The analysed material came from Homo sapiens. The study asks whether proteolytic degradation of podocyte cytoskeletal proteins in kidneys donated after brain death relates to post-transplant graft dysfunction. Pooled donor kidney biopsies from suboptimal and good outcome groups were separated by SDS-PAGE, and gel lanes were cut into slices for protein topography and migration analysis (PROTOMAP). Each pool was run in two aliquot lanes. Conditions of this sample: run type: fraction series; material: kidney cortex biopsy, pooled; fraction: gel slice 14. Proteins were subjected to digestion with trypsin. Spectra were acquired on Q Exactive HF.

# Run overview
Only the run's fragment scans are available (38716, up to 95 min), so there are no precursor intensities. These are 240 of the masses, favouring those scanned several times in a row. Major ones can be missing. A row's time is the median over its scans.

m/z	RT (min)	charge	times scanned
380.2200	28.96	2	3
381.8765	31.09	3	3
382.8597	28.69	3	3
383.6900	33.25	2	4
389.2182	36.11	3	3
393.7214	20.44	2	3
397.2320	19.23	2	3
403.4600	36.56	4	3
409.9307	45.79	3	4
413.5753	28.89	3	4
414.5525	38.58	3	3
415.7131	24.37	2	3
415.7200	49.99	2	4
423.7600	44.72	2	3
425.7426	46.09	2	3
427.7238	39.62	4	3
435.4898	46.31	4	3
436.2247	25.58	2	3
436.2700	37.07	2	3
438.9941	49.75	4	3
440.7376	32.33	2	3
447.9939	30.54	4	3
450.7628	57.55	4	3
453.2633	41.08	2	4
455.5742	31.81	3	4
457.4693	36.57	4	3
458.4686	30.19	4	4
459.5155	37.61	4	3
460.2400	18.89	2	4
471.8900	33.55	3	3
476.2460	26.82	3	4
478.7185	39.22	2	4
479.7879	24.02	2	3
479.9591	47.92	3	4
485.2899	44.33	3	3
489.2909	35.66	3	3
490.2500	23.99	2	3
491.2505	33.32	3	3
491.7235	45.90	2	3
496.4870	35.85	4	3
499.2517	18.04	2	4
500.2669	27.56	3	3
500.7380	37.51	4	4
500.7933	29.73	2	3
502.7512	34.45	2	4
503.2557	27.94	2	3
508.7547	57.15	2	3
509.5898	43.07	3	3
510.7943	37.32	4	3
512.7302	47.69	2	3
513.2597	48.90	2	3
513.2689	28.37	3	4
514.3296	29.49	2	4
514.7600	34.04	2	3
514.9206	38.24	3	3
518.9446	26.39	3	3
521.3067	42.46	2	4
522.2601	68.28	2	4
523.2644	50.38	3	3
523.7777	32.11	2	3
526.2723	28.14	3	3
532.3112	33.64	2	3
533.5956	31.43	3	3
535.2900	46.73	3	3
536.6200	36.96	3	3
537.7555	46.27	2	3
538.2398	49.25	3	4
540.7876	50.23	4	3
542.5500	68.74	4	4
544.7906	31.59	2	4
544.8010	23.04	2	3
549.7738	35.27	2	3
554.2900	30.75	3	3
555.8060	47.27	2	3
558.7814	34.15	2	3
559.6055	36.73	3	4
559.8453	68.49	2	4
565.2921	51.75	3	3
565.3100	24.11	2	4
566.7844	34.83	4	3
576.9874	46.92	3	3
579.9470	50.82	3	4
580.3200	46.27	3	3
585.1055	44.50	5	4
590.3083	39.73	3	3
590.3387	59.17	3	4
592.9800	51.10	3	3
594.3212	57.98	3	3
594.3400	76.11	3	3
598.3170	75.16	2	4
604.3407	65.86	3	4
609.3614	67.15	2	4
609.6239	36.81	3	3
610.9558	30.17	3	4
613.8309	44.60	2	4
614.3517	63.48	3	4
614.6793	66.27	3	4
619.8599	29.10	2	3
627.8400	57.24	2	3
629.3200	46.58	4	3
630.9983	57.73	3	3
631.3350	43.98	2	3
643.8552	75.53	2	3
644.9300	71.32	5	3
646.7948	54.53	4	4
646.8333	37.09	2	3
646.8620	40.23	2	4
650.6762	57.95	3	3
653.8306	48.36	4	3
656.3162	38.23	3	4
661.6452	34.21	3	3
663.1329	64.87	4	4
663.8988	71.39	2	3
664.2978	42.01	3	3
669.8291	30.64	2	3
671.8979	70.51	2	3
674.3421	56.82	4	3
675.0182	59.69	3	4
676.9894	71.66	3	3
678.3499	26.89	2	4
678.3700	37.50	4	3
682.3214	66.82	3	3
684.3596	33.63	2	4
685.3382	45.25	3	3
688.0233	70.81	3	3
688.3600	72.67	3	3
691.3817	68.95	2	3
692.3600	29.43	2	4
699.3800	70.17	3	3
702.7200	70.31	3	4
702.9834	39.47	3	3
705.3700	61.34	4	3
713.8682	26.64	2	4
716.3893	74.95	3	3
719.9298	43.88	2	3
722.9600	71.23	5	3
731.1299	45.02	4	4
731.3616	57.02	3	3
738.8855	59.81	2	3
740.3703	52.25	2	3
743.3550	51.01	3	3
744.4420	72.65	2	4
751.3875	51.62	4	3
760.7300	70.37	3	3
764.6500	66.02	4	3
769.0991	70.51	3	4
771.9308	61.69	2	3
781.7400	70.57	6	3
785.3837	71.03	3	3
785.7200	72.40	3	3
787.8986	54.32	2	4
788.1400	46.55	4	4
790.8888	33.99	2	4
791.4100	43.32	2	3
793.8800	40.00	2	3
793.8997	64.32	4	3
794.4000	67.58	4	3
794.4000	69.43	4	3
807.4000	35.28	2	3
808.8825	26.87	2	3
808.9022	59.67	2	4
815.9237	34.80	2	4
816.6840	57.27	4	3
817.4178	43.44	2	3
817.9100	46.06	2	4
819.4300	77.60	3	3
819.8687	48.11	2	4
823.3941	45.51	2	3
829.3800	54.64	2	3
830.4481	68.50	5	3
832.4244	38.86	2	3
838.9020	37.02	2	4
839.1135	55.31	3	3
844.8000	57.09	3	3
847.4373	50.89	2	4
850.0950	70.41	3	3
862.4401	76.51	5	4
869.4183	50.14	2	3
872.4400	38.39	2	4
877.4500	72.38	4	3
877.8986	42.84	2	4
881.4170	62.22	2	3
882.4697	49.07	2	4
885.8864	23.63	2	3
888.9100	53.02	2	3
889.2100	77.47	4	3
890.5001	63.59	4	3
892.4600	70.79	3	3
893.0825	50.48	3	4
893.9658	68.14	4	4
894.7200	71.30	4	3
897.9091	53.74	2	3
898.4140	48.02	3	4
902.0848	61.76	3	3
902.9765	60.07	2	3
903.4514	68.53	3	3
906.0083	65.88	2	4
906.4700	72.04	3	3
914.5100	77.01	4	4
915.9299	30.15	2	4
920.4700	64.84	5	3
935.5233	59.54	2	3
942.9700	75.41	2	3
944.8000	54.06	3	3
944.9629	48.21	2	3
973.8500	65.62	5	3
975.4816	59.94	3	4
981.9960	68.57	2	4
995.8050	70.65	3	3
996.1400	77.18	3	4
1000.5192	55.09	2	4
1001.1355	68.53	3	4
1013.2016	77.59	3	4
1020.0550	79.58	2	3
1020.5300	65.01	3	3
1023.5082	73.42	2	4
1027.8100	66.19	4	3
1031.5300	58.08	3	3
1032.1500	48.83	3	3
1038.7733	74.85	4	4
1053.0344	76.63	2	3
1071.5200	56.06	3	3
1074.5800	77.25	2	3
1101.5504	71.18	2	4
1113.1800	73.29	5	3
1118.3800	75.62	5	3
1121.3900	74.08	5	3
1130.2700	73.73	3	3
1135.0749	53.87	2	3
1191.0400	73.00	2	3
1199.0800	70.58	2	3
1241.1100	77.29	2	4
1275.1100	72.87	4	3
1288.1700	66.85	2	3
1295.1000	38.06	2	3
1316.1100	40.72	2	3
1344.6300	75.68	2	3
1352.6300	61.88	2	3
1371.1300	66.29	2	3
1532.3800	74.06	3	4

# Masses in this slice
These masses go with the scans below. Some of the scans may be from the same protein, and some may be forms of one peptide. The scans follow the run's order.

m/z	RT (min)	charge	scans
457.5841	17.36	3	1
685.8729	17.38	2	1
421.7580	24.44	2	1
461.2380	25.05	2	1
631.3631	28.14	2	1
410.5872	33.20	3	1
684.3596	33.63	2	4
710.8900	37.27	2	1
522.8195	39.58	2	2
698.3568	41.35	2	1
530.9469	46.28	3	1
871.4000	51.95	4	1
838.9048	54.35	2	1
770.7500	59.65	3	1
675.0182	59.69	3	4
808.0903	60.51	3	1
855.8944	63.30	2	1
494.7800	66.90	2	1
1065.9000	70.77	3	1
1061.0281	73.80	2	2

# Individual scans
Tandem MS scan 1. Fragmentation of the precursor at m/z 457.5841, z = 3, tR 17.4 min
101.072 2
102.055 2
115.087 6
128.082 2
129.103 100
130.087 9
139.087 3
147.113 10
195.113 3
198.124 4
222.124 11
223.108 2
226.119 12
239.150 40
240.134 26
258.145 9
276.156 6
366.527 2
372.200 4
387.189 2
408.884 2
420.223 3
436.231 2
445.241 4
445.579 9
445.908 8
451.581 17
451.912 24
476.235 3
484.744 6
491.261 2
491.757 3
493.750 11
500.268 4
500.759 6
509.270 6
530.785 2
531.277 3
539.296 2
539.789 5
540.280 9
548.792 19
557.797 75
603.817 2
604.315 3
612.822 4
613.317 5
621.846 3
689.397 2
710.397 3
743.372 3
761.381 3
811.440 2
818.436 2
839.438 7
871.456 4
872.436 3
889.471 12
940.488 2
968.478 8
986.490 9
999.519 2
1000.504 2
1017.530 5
Fragment annotation:
| m/z | ion |
|---|---|
| 101.07 | a(1) |
| 102.06 | Imm-E |
| 129.10 | y(1)-18 |
| 130.09 | y(1)-17 |
| 147.11 | y(1) |
| 198.12 | internal PQ-28 |
| 226.12 | internal PQ |
| 239.15 | b(2)-18 |
| 240.13 | b(2)-17 |
| 258.15 | y(2)-18 |
| 276.16 | y(2) |
| 372.20 | y(9)^3 |
| 387.19 | y(3)-18 |
| 436.23 | y(7)-18^2 |
| 445.24 | y(7)^2 |
| 451.58 | precursor-18^3 |
| 451.91 | precursor-17^3 |
| 500.27 | y(8)-18^2 |
| 500.76 | y(8)-17^2 |
| 509.27 | y(8)^2 |
| 539.30 | b(9)-18^2 |
| 539.79 | b(9)-17^2 |
| 548.79 | y(9)-18^2 |
| 557.80 | y(9)^2 |
| 603.82 | b(10)-18^2 |
| 604.32 | b(10)-17^2 |
| 612.82 | b(10)^2 |
| 621.85 | y(10)^2 |
| 689.40 | y(5) |
| 710.40 | internal PQAERK |
| 818.44 | y(6) |
| 871.46 | y(7)-18 |
| 889.47 | y(7) |
| 999.52 | y(8)-18 |
| 1000.50 | y(8)-17 |
| 1017.53 | y(8) |
Call: QKPQAERKEEK
Match confidence: very strong
Source protein: Elongation factor 1-gamma (EEF1G, P26641)

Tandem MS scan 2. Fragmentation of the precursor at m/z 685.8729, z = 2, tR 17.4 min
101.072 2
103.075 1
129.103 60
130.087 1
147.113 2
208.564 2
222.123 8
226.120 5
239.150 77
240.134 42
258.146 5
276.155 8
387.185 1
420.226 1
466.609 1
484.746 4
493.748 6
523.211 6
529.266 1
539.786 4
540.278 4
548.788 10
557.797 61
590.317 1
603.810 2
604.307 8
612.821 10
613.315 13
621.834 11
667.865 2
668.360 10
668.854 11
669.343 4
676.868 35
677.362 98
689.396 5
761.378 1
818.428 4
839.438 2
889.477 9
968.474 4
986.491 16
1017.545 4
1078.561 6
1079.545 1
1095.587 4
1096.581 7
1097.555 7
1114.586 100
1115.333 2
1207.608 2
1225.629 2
The same neutral mass as scan 1, in a different charge state and at about the same time. Shared peaks include that scan's b(10)^2, y(1), y(2), y(5), y(6), y(7) and y(9)^2.
Fragment annotation:
| m/z | ion |
|---|---|
| 101.07 | a(1) |
| 129.10 | y(1)-18 |
| 130.09 | y(1)-17 |
| 147.11 | y(1) |
| 226.12 | internal PQ |
| 239.15 | b(2)-18 |
| 240.13 | b(2)-17 |
| 258.15 | y(2)-18 |
| 276.16 | y(2) |
| 387.19 | y(3)-18 |
| 539.79 | b(9)-17^2 |
| 548.79 | y(9)-18^2 |
| 557.80 | y(9)^2 |
| 603.81 | b(10)-18^2 |
| 604.31 | b(10)-17^2 |
| 612.82 | b(10)^2 |
| 676.87 | precursor-18^2 |
| 677.36 | precursor-17^2 |
| 689.40 | y(5) |
| 818.43 | y(6) |
| 889.48 | y(7) |
| 1078.56 | b(9)-17 |
| 1095.59 | b(9) |
| 1096.58 | y(9)-18 |
| 1097.56 | y(9)-17 |
| 1114.59 | y(9) |
| 1207.61 | b(10)-17 |
Call: QKPQAERKEEK
Match confidence: very strong
Source protein: Elongation factor 1-gamma (EEF1G, P26641)

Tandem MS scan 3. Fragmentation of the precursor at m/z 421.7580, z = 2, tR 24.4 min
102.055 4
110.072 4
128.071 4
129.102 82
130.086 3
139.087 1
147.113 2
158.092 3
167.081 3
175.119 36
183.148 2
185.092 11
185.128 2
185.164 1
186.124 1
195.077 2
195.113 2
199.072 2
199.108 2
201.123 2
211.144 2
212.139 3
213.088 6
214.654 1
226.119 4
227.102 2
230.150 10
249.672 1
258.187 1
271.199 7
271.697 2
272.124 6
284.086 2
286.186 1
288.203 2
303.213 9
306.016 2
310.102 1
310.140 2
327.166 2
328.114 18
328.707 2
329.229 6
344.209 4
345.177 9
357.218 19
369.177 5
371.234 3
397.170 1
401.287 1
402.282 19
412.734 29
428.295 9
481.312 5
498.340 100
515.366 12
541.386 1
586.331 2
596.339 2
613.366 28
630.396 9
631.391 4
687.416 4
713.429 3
Fragment annotation:
| m/z | ion |
|---|---|
| 158.09 | y(1)-17 |
| 175.12 | y(1) |
| 212.14 | b(2)-18 |
| 230.15 | b(2) |
| 249.67 | y(4)^2 |
| 288.20 | y(2) |
| 327.17 | b(3)-18 |
| 345.18 | b(3) |
| 371.23 | y(6)^2 |
| 401.29 | y(3) |
| 481.31 | y(4)-17 |
| 498.34 | y(4) |
| 596.34 | y(5)-17 |
| 613.37 | y(5) |
Call: TKDPIIR
Match confidence: very strong
Source protein: Armadillo repeat-containing X-linked protein 1 (ARMCX1, Q9P291) (or a close relative)

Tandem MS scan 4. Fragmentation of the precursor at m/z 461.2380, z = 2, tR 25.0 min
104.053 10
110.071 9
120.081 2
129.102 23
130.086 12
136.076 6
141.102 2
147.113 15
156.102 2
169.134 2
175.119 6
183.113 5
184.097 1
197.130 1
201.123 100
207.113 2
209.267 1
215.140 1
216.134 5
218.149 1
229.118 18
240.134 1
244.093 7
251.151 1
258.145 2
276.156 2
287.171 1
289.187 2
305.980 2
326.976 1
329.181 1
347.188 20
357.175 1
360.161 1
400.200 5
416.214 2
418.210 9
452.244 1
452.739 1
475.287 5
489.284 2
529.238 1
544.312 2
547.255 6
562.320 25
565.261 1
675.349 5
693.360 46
Fragment annotation:
| m/z | ion |
|---|---|
| 104.05 | Imm-M |
| 129.10 | y(1)-18 |
| 130.09 | y(1)-17 |
| 147.11 | y(1) |
| 201.12 | a(2) |
| 216.13 | internal SK |
| 229.12 | b(2) |
| 258.15 | y(2)-18 |
| 276.16 | y(2) |
| 287.17 | internal SKA |
| 329.18 | y(3)-18 |
| 360.16 | b(3) |
| 416.21 | internal SKAE |
| 418.21 | internal MSKA |
| 475.29 | y(4) |
| 544.31 | y(5)-18 |
| 562.32 | y(5) |
| 675.35 | y(6)-18 |
| 693.36 | y(6) |
Call: DLMSKAEK
Match confidence: very strong
Source protein: Phosphoglycerate kinase 1 (PGK1, P00558)

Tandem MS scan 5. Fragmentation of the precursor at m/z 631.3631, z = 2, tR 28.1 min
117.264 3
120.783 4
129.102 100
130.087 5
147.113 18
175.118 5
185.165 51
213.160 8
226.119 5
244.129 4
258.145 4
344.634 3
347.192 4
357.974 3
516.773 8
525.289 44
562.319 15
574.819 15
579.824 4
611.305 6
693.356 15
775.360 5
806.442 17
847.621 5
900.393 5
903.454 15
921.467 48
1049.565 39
Relative to scan 4, this peptide measures about 340.25 Da heavier. The peaks in common include that scan's y(1), y(5) and y(6).
Fragment annotation:
| m/z | ion |
|---|---|
| 129.10 | y(1)-18 |
| 130.09 | y(1)-17 |
| 147.11 | y(1) |
| 185.17 | a(2) |
| 213.16 | b(2) |
| 244.13 | internal KD |
| 258.15 | y(2)-18 |
| 347.19 | y(3) |
| 516.77 | y(9)-17^2 |
| 525.29 | y(9)^2 |
| 562.32 | y(5) |
| 574.82 | y(10)^2 |
| 693.36 | y(6) |
| 806.44 | y(7) |
| 903.45 | y(8)-18 |
| 921.47 | y(8) |
| 1049.57 | y(9) |
Call: IVKDLMSKAEK
Match confidence: very strong
Source protein: Phosphoglycerate kinase 1 (PGK1, P00558)

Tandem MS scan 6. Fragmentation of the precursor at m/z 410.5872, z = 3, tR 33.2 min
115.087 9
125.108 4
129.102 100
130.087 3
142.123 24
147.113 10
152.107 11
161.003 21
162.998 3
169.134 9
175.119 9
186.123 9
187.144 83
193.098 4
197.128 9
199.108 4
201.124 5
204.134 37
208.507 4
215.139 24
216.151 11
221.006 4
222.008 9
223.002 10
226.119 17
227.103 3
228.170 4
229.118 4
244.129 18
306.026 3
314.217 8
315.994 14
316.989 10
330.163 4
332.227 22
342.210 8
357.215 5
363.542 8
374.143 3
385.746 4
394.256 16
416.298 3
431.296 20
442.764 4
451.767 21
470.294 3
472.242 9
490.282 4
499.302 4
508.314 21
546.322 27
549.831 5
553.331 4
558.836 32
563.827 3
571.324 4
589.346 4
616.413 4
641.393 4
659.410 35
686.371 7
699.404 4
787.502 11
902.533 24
Fragment annotation:
| m/z | ion |
|---|---|
| 129.10 | y(1)-18 |
| 130.09 | y(1)-17 |
| 147.11 | y(1) |
| 186.12 | y(2)-18 |
| 187.14 | a(2) |
| 197.13 | b(2)-18 |
| 201.12 | internal LD-28 |
| 204.13 | y(2) |
| 215.14 | b(2) |
| 216.15 | y(4)^2 |
| 228.17 | internal VK |
| 229.12 | internal LD |
| 244.13 | internal DK |
| 314.22 | y(3)-18 |
| 332.23 | y(3) |
| 357.22 | internal LDK |
| 385.75 | y(7)-17^2 |
| 394.26 | y(7)^2 |
| 431.30 | y(4) |
| 442.76 | y(8)-18^2 |
| 451.77 | y(8)^2 |
| 470.29 | internal LDKL |
| 472.24 | internal DKLD |
| 499.30 | y(9)-18^2 |
| 508.31 | y(9)^2 |
| 546.32 | y(5) |
| 549.83 | y(10)-18^2 |
| 553.33 | b(5)-18 |
| 558.84 | y(10)^2 |
| 641.39 | y(6)-18 |
| 659.41 | y(6) |
| 787.50 | y(7) |
| 902.53 | y(8) |
Call: LTLDKLDVKGK
Match confidence: very strong
Source protein: Phosphoglycerate kinase 1 (PGK1, P00558)

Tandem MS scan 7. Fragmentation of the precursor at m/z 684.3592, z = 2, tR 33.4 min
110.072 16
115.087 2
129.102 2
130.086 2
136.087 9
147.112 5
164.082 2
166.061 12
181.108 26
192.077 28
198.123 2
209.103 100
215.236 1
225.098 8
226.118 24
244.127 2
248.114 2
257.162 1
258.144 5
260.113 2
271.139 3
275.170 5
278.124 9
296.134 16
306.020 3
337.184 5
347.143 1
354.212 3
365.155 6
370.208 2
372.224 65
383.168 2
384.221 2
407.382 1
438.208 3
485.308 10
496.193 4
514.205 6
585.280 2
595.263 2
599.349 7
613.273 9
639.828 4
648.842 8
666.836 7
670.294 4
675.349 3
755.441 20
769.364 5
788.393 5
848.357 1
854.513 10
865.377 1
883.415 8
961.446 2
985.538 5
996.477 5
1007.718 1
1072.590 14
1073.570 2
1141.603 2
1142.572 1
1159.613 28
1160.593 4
Fragment annotation:
| m/z | ion |
|---|---|
| 110.07 | Imm-H |
| 129.10 | y(1)-18 |
| 130.09 | y(1)-17 |
| 147.11 | y(1) |
| 181.11 | a(2) |
| 198.12 | internal PQ-28 |
| 209.10 | b(2) |
| 225.10 | internal HS |
| 226.12 | internal PQ |
| 257.16 | y(2)-18 |
| 258.14 | y(2)-17 |
| 271.14 | internal GVN |
| 275.17 | y(2) |
| 278.12 | b(3)-18 |
| 296.13 | b(3) |
| 354.21 | y(3)-18 |
| 365.16 | b(4)-18 |
| 370.21 | internal VGVN |
| 372.22 | y(3) |
| 383.17 | b(4) |
| 384.22 | internal GVNL |
| 485.31 | y(4) |
| 496.19 | b(5)-18 |
| 514.21 | b(5) |
| 585.28 | a(6) |
| 595.26 | b(6)-18 |
| 599.35 | y(5) |
| 613.27 | b(6) |
| 639.83 | y(12)-18^2 |
| 648.84 | y(12)^2 |
| 670.29 | b(7) |
| 675.35 | precursor-18^2 |
| 755.44 | y(7) |
| 769.36 | b(8) |
| 854.51 | y(8) |
| 883.42 | b(9) |
| 985.54 | y(9) |
| 996.48 | b(10) |
| 1072.59 | y(10) |
| 1141.60 | y(11)-18 |
| 1142.57 | y(11)-17 |
| 1159.61 | y(11) |
Call: AHSSMVGVNLPQK
Match confidence: very strong
Source protein: Phosphoglycerate kinase 1 (PGK1, P00558)

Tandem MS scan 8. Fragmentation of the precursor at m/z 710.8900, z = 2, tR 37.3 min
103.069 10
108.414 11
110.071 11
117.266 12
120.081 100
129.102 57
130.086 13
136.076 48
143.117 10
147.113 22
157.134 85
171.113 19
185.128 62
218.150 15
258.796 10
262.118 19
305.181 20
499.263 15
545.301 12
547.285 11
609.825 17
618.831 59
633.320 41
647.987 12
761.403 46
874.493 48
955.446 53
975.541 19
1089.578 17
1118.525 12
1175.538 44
Fragment annotation:
| m/z | ion |
|---|---|
| 120.08 | Imm-F |
| 129.10 | y(1)-18 |
| 130.09 | y(1)-17 |
| 147.11 | y(1) |
| 157.13 | a(2) |
| 185.13 | b(2) |
| 218.15 | y(2) |
| 262.12 | internal FN |
| 305.18 | y(3) |
| 545.30 | y(10)^2 |
| 547.29 | b(5) |
| 609.83 | y(11)-18^2 |
| 618.83 | y(11)^2 |
| 633.32 | y(6) |
| 761.40 | y(7) |
| 874.49 | y(8) |
| 975.54 | y(9) |
| 1089.58 | y(10) |
Call: ALFNTLKEQASAK
Match confidence: strong
Source protein: Armadillo repeat-containing X-linked protein 1 (ARMCX1, Q9P291)

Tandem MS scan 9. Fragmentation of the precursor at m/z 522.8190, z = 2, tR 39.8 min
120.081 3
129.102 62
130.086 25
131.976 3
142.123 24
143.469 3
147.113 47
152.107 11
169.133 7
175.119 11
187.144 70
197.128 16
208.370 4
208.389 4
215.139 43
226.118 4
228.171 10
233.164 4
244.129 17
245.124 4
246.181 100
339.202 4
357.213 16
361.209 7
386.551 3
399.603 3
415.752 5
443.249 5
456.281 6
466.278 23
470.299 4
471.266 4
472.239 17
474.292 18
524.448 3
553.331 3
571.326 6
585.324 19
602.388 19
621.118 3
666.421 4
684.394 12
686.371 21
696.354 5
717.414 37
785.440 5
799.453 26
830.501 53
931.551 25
Relative to scan 6, the neutral mass is about 185.12 Da lighter. Shared peaks include scan 6's b(2) and y(1). Moved by the same mass: that scan's y(4) to 246.18 (y(2) here), y(5) to 361.21 (y(3) here), y(6) to 474.29 (y(4) here), y(7) to 602.39 (y(5) here), y(8) to 717.41 (y(6) here).
Fragment annotation:
| m/z | ion |
|---|---|
| 129.10 | y(1)-18 |
| 130.09 | y(1)-17 |
| 147.11 | y(1) |
| 187.14 | a(2) |
| 197.13 | b(2)-18 |
| 215.14 | b(2) |
| 228.17 | y(2)-18 |
| 244.13 | internal DK |
| 246.18 | y(2) |
| 357.21 | internal LDK |
| 361.21 | y(3) |
| 415.75 | y(7)^2 |
| 443.25 | b(4) |
| 456.28 | y(4)-18 |
| 466.28 | y(8)^2 |
| 470.30 | internal LDKL |
| 472.24 | internal DKLD |
| 474.29 | y(4) |
| 553.33 | b(5)-18 |
| 602.39 | y(5) |
| 666.42 | b(6)-18 |
| 717.41 | y(6) |
| 799.45 | b(7) |
| 830.50 | y(7) |
| 931.55 | y(8) |
Call: LTLDKLDVK
Match confidence: very strong
Source protein: Phosphoglycerate kinase 1 (PGK1, P00558)

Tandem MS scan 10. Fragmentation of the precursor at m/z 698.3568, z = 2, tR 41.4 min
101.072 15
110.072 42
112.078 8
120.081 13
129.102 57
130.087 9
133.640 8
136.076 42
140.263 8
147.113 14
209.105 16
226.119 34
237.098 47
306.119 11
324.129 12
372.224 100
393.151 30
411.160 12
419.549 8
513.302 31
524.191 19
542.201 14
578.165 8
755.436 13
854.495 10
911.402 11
Against scan 7, this peptide measures about 28.00 Da heavier. Recurring here: scan 7's y(1), y(3), y(7) and y(8). Shifted by that mass: scan 7's b(2) to 237.10, b(3) to 324.13, b(4) to 411.16, b(5) to 542.20, b(9) to 911.40.
Fragment annotation:
| m/z | ion |
|---|---|
| 101.07 | Imm-Q |
| 110.07 | Imm-H |
| 129.10 | y(1)-18 |
| 130.09 | y(1)-17 |
| 147.11 | y(1) |
| 209.11 | a(2) |
| 226.12 | internal PQ |
| 237.10 | b(2) |
| 306.12 | b(3)-18 |
| 324.13 | b(3) |
| 372.22 | y(3) |
| 393.15 | b(4)-18 |
| 411.16 | b(4) |
| 524.19 | b(5)-18 |
| 542.20 | b(5) |
| 755.44 | y(7) |
| 854.50 | y(8) |
| 911.40 | b(9) |
Call: [+27.9949]-AHSSMVGVNLPQK
Match confidence: strong
Source protein: Phosphoglycerate kinase 1 (PGK1, P00558)

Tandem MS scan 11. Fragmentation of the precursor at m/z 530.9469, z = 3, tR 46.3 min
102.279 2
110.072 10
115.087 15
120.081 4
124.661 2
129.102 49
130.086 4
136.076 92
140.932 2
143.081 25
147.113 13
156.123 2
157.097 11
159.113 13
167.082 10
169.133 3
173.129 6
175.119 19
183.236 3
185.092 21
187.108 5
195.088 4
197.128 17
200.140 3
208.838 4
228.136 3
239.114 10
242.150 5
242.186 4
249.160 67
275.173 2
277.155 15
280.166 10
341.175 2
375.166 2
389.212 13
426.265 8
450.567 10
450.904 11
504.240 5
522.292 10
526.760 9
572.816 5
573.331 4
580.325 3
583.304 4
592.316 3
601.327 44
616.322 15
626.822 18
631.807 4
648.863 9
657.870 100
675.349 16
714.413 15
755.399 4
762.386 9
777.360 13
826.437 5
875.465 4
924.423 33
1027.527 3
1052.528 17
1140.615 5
Fragment annotation:
| m/z | ion |
|---|---|
| 115.09 | a(2) |
| 120.08 | Imm-F |
| 129.10 | y(1)-18 |
| 130.09 | y(1)-17 |
| 143.08 | b(2) |
| 147.11 | y(1) |
| 200.14 | y(2)-18 |
| 242.15 | b(3) |
| 275.17 | y(3) |
| 389.21 | y(4) |
| 450.57 | y(12)^3 |
| 450.90 | y(12)^3+i |
| 504.24 | y(5) |
| 526.76 | y(9)^2 |
| 583.30 | y(10)^2 |
| 626.82 | y(11)^2 |
| 675.35 | y(12)^2 |
| 777.36 | y(7) |
| 924.42 | y(8) |
| 1052.53 | y(9) |
Call: AAVPSIKFC[+57.0215]LDNGAK
Match confidence: very strong
Source protein: Phosphoglycerate kinase 1 (PGK1, P00558)

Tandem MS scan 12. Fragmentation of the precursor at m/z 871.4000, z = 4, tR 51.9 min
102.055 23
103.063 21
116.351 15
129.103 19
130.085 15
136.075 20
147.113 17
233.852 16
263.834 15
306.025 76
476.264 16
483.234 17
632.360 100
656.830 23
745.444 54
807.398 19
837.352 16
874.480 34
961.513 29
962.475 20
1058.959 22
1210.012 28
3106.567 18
Fragment annotation:
| m/z | ion |
|---|---|
| 102.06 | Imm-E |
| 129.10 | y(1)-18 |
| 130.09 | y(1)-17 |
| 147.11 | y(1) |
| 476.26 | y(4) |
| 632.36 | y(6) |
| 656.83 | b(11)^2 |
| 745.44 | y(7) |
| 807.40 | b(13)^2 |
| 874.48 | y(8) |
| 961.51 | y(9) |
| 1210.01 | b(20)^2 |
Call: LAWGRDENEKIWDEDEESTDTSEIGVETVK with an M+2 precursor
Match confidence: strong
Source protein: Armadillo repeat-containing X-linked protein 1 (ARMCX1, Q9P291)

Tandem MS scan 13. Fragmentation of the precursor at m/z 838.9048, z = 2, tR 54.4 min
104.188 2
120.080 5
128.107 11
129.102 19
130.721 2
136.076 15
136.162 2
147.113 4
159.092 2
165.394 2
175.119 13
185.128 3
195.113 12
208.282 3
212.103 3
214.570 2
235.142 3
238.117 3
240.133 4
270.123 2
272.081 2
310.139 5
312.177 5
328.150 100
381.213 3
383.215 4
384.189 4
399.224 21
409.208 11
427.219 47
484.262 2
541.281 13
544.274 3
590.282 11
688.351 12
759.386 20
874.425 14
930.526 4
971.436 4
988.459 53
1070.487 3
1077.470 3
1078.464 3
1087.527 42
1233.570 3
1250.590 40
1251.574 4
Fragment annotation:
| m/z | ion |
|---|---|
| 120.08 | Imm-F |
| 128.11 | a(1) |
| 136.08 | Imm-Y |
| 175.12 | y(1) |
| 185.13 | a(2) |
| 195.11 | b(2)-18 |
| 310.14 | b(3)-18 |
| 312.18 | y(2) |
| 328.15 | b(3) |
| 383.22 | y(3) |
| 399.22 | a(4) |
| 409.21 | b(4)-18 |
| 427.22 | b(4) |
| 484.26 | y(4) |
| 541.28 | y(5) |
| 590.28 | b(5) |
| 688.35 | y(6) |
| 759.39 | y(7) |
| 988.46 | y(9) |
| 1087.53 | y(10) |
| 1233.57 | y(11)-17 |
| 1250.59 | y(11) |
Call: [+42.0106]-LGDVYVNDAFGTAHR
Match confidence: strong
Source protein: Phosphoglycerate kinase 1 (PGK1, P00558) (or a close relative)

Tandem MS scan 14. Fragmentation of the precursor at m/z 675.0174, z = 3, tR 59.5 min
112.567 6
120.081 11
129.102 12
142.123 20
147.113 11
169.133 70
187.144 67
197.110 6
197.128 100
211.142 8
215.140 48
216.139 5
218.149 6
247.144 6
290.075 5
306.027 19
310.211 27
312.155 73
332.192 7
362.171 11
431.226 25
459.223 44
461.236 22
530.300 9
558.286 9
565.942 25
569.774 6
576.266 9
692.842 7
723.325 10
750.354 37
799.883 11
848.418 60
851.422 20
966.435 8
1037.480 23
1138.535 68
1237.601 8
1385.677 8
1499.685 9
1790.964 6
Fragment annotation:
| m/z | ion |
|---|---|
| 120.08 | Imm-F |
| 129.10 | y(1)-18 |
| 147.11 | y(1) |
| 187.14 | a(2) |
| 197.13 | b(2)-18 |
| 211.14 | internal LP |
| 215.14 | b(2) |
| 218.15 | y(2) |
| 247.14 | internal FV |
| 310.21 | b(3)-18 |
| 312.16 | internal PVD |
| 332.19 | y(3) |
| 362.17 | y(6)^2 |
| 459.22 | internal PVDF |
| 461.24 | y(4) |
| 565.94 | y(15)^3 |
| 569.77 | y(10)^2 |
| 576.27 | y(5) |
| 692.84 | y(12)^2 |
| 723.33 | y(6) |
| 750.35 | y(13)^2 |
| 799.88 | y(14)^2 |
| 848.42 | y(15)^2 |
| 851.42 | y(7) |
| 966.44 | y(8) |
| 1037.48 | y(9) |
| 1138.54 | y(10) |
| 1237.60 | y(11) |
| 1499.69 | y(13) |
Call: ITLPVDFVTADKFDENAK
Match confidence: very strong
Source protein: Phosphoglycerate kinase 1 (PGK1, P00558)

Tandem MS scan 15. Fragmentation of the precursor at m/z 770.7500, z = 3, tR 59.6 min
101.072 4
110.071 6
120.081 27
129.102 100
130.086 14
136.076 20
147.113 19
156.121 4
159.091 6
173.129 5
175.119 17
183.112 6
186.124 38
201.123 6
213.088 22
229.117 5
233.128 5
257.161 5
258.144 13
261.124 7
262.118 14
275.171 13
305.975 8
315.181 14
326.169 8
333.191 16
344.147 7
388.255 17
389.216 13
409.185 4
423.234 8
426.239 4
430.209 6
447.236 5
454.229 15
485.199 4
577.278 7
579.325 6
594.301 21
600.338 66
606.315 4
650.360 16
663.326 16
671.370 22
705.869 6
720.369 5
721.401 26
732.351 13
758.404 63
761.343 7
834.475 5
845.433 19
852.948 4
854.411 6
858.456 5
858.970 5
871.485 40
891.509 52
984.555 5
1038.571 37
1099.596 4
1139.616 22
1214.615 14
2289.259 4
Fragment annotation:
| m/z | ion |
|---|---|
| 101.07 | Imm-Q |
| 120.08 | Imm-F |
| 129.10 | y(1)-18 |
| 130.09 | y(1)-17 |
| 136.08 | Imm-Y |
| 147.11 | y(1) |
| 173.13 | internal LS-28 |
| 183.11 | internal LS-18 |
| 186.12 | b(2) |
| 201.12 | internal LS |
| 213.09 | internal PD |
| 229.12 | internal ID |
| 233.13 | internal PY-28 |
| 257.16 | y(2)-18 |
| 258.14 | y(2)-17 |
| 261.12 | internal PY |
| 262.12 | internal FN |
| 275.17 | y(2) |
| 315.18 | b(3)-18 |
| 326.17 | internal PDL |
| 333.19 | b(3) |
| 344.15 | internal IDD |
| 388.26 | y(3) |
| 389.22 | internal PYK |
| 409.19 | internal FNF |
| 430.21 | b(4)-17 |
| 447.24 | b(4) |
| 454.23 | internal PDLQ |
| 577.28 | b(5)-17 |
| 594.30 | b(5) |
| 600.34 | y(5) |
| 663.33 | b(11)^2 |
| 671.37 | y(6) |
| 732.35 | internal PYKIDD |
| 758.40 | y(7) |
| 854.41 | b(7) |
| 858.46 | y(15)^2 |
| 871.49 | y(8) |
| 984.56 | y(9) |
| 1099.60 | y(10) |
| 1214.62 | y(11) |
Call: GKFNFPYKIDDILSAPDLQK with an M+1 precursor
Match confidence: very strong
Source protein: Armadillo repeat-containing X-linked protein 1 (ARMCX1, Q9P291)

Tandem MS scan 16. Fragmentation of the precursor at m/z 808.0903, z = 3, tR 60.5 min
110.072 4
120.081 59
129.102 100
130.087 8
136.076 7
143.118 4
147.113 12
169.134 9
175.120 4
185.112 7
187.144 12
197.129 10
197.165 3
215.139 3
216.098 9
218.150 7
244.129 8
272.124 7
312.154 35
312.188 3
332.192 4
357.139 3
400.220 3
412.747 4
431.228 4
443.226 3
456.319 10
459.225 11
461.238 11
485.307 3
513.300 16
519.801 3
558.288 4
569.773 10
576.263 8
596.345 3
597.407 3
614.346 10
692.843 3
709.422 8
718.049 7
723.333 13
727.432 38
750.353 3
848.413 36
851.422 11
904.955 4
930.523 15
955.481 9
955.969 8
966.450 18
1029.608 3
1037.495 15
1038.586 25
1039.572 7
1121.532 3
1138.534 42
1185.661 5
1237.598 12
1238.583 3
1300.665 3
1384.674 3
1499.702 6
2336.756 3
Relative to scan 14, this peptide measures about 399.22 Da heavier. Shared peaks include that scan's y(9), y(10), y(10)^2, y(11), y(12)^2, y(13), y(13)^2 and y(15)^2. Moved by the same mass: scan 14's b(2) to 614.35 (b(6) here).
Fragment annotation:
| m/z | ion |
|---|---|
| 120.08 | Imm-F |
| 129.10 | y(1)-18 |
| 130.09 | y(1)-17 |
| 147.11 | y(1) |
| 169.13 | internal PV-28 |
| 187.14 | internal IT-28 |
| 197.13 | internal PV |
| 215.14 | internal IT |
| 218.15 | y(2) |
| 244.13 | a(3) |
| 272.12 | b(3) |
| 312.15 | internal PVD |
| 332.19 | y(3) |
| 400.22 | b(4) |
| 412.75 | b(8)^2 |
| 443.23 | y(4)-18 |
| 456.32 | internal KITL |
| 459.23 | internal PVDF |
| 461.24 | y(4) |
| 485.31 | a(5) |
| 513.30 | b(5) |
| 519.80 | b(10)^2 |
| 558.29 | internal PVDFV |
| 569.77 | y(10)^2 |
| 576.26 | y(5) |
| 596.35 | b(6)-18 |
| 614.35 | b(6) |
| 692.84 | y(12)^2 |
| 709.42 | b(7)-18 |
| 723.33 | y(6) |
| 727.43 | b(7) |
| 750.35 | y(13)^2 |
| 848.41 | y(15)^2 |
| 851.42 | y(7) |
| 904.96 | y(16)^2 |
| 955.48 | y(17)^2 |
| 966.45 | y(8) |
| 1037.50 | y(9) |
| 1038.59 | b(10) |
| 1138.53 | y(10) |
| 1185.66 | b(11) |
| 1237.60 | y(11) |
| 1384.67 | y(12) |
| 1499.70 | y(13) |
Call: N[+0.9840]GVKITLPVDFVTADKFDENAK
Match confidence: very strong
Source protein: Phosphoglycerate kinase 1 (PGK1, P00558)

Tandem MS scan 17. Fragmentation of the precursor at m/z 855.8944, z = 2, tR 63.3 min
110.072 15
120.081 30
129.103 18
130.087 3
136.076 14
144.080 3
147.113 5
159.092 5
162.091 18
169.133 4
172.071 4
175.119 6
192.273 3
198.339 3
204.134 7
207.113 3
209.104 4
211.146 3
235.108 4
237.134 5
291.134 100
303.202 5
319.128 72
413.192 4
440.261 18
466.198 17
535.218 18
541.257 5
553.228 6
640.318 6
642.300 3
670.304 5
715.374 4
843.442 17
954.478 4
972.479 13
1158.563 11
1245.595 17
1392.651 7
Fragment annotation:
| m/z | ion |
|---|---|
| 110.07 | Imm-H |
| 120.08 | Imm-F |
| 129.10 | y(1)-18 |
| 130.09 | y(1)-17 |
| 136.08 | Imm-Y |
| 147.11 | y(1) |
| 159.09 | Imm-W |
| 204.13 | y(2) |
| 207.11 | internal FS-28 |
| 235.11 | internal FS |
| 237.13 | internal HV |
| 291.13 | a(2) |
| 303.20 | y(3) |
| 319.13 | b(2) |
| 413.19 | internal FQH |
| 440.26 | y(4) |
| 466.20 | b(3) |
| 535.22 | b(4)-18 |
| 553.23 | b(4) |
| 843.44 | y(8) |
| 954.48 | y(9)-18 |
| 972.48 | y(9) |
| 1158.56 | y(10) |
| 1245.60 | y(11) |
| 1392.65 | y(12) |
Call: [+26.0157]-EYFSWEGAFQHVGK
Match confidence: strong
Source protein: Elongation factor 1-gamma (EEF1G, P26641)

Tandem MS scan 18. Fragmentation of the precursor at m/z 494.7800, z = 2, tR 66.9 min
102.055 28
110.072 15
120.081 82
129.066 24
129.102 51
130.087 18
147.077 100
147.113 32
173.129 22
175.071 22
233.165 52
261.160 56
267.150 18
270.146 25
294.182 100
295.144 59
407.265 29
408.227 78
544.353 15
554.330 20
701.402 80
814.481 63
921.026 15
Fragment annotation:
| m/z | ion |
|---|---|
| 120.08 | Imm-F |
| 129.10 | y(1)-18 |
| 130.09 | y(1)-17 |
| 147.08 | a(2) |
| 147.11 | y(1) |
| 175.07 | b(2) |
| 233.17 | internal LF-28 |
| 261.16 | internal LF |
| 267.15 | internal FF-28 |
| 270.15 | b(3)-18 |
| 294.18 | y(2) |
| 295.14 | internal FF |
| 407.27 | y(3) |
| 408.23 | internal LFF |
| 554.33 | y(4) |
| 701.40 | y(5) |
| 814.48 | y(6) |
Call: SSLFFLFK
Match confidence: very strong
Source protein: Armadillo repeat-containing X-linked protein 1 (ARMCX1, Q9P291)

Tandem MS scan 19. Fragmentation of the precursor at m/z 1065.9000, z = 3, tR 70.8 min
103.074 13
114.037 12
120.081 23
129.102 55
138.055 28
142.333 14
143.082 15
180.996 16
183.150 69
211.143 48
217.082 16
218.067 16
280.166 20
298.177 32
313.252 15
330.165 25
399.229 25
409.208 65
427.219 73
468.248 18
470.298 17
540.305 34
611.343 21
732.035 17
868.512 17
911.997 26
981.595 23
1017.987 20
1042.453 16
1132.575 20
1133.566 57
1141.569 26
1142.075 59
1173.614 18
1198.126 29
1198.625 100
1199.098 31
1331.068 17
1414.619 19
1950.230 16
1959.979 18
Fragment annotation: none
Call: unidentified

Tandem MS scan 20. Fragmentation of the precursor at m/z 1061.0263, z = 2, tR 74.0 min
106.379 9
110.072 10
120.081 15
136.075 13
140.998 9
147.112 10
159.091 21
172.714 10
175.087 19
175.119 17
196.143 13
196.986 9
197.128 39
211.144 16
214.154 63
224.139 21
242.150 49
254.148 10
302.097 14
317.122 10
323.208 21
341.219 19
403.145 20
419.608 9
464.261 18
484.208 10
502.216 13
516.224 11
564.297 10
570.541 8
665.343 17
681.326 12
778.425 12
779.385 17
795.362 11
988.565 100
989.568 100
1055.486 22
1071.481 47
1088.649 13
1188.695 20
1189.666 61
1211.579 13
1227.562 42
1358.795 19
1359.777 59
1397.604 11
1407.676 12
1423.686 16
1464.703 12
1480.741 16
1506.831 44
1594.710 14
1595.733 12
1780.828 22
Fragment annotation:
| m/z | ion |
|---|---|
| 120.08 | Imm-F |
| 159.09 | Imm-W |
| 175.12 | y(1) |
| 214.15 | a(2) |
| 224.14 | b(2)-18 |
| 242.15 | b(2) |
| 323.21 | b(3)-18 |
| 341.22 | b(3) |
| 464.26 | y(4) |
| 681.33 | b(6)-17 |
| 779.39 | y(6) |
| 1055.49 | y(8) |
| 1211.58 | y(10) |
| 1423.69 | y(12) |
| 1480.74 | y(13) |
| 1780.83 | y(15) |
Call: QIVWNGP[+15.9949]VGVFEWEAFAR
Match confidence: very weak
Alternatives: QIVWNGPVGVFEW[+15.9949]EAFAR - very weak
The site of the modification is ambiguous.
Source protein: Phosphoglycerate kinase 1 (PGK1, P00558), if the peptide is right

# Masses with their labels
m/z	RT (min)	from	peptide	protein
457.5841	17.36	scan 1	QKPQAERKEEK	EEF1G
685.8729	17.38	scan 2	QKPQAERKEEK	EEF1G
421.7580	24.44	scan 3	TKDPIIR	ARMCX1 (or a close relative)
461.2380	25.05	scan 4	DLMSKAEK	PGK1
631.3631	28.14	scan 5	IVKDLMSKAEK	PGK1
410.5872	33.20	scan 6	LTLDKLDVKGK	PGK1
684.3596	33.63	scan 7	AHSSMVGVNLPQK	PGK1
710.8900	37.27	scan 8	ALFNTLKEQASAK	ARMCX1
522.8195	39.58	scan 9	LTLDKLDVK	PGK1
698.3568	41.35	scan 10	[+27.9949]-AHSSMVGVNLPQK	PGK1
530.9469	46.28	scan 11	AAVPSIKFC[+57.0215]LDNGAK	PGK1
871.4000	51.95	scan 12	LAWGRDENEKIWDEDEESTDTSEIGVETVK with an M+2 precursor	ARMCX1
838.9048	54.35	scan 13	[+42.0106]-LGDVYVNDAFGTAHR	PGK1 (or a close relative)
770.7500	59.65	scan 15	GKFNFPYKIDDILSAPDLQK with an M+1 precursor	ARMCX1
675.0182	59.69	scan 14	ITLPVDFVTADKFDENAK	PGK1
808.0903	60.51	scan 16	N[+0.9840]GVKITLPVDFVTADKFDENAK	PGK1
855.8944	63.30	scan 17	[+26.0157]-EYFSWEGAFQHVGK	EEF1G
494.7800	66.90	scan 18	SSLFFLFK	ARMCX1
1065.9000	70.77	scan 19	no label	-
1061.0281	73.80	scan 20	QIVWNGP[+15.9949]VGVFEWEAFAR (only a guess)	PGK1, if the peptide is right

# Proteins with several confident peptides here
- Scans 1, 2 and 17: 2 peptides of Elongation factor 1-gamma (EEF1G, P26641). These scans cover residues 242-252 and 415-428 of its 437 residues.
- Scans 3, 8, 12, 15 and 18: 5 peptides of Armadillo repeat-containing X-linked protein 1 (ARMCX1, Q9P291). These scans cover residues 27-56, 110-122, 190-209, 258-264 and 415-422 of its 453 residues. 1 of the peptides could also come from a close relative.
- Scans 4, 5, 6, 7, 9, 10, 11, 13, 14 and 16: 9 peptides of Phosphoglycerate kinase 1 (PGK1, P00558). These scans cover residues 7-17, 42-56, 157-184 and 265-297 of its 417 residues. 1 of the peptides could also come from a close relative. Scan 20 may belong here too.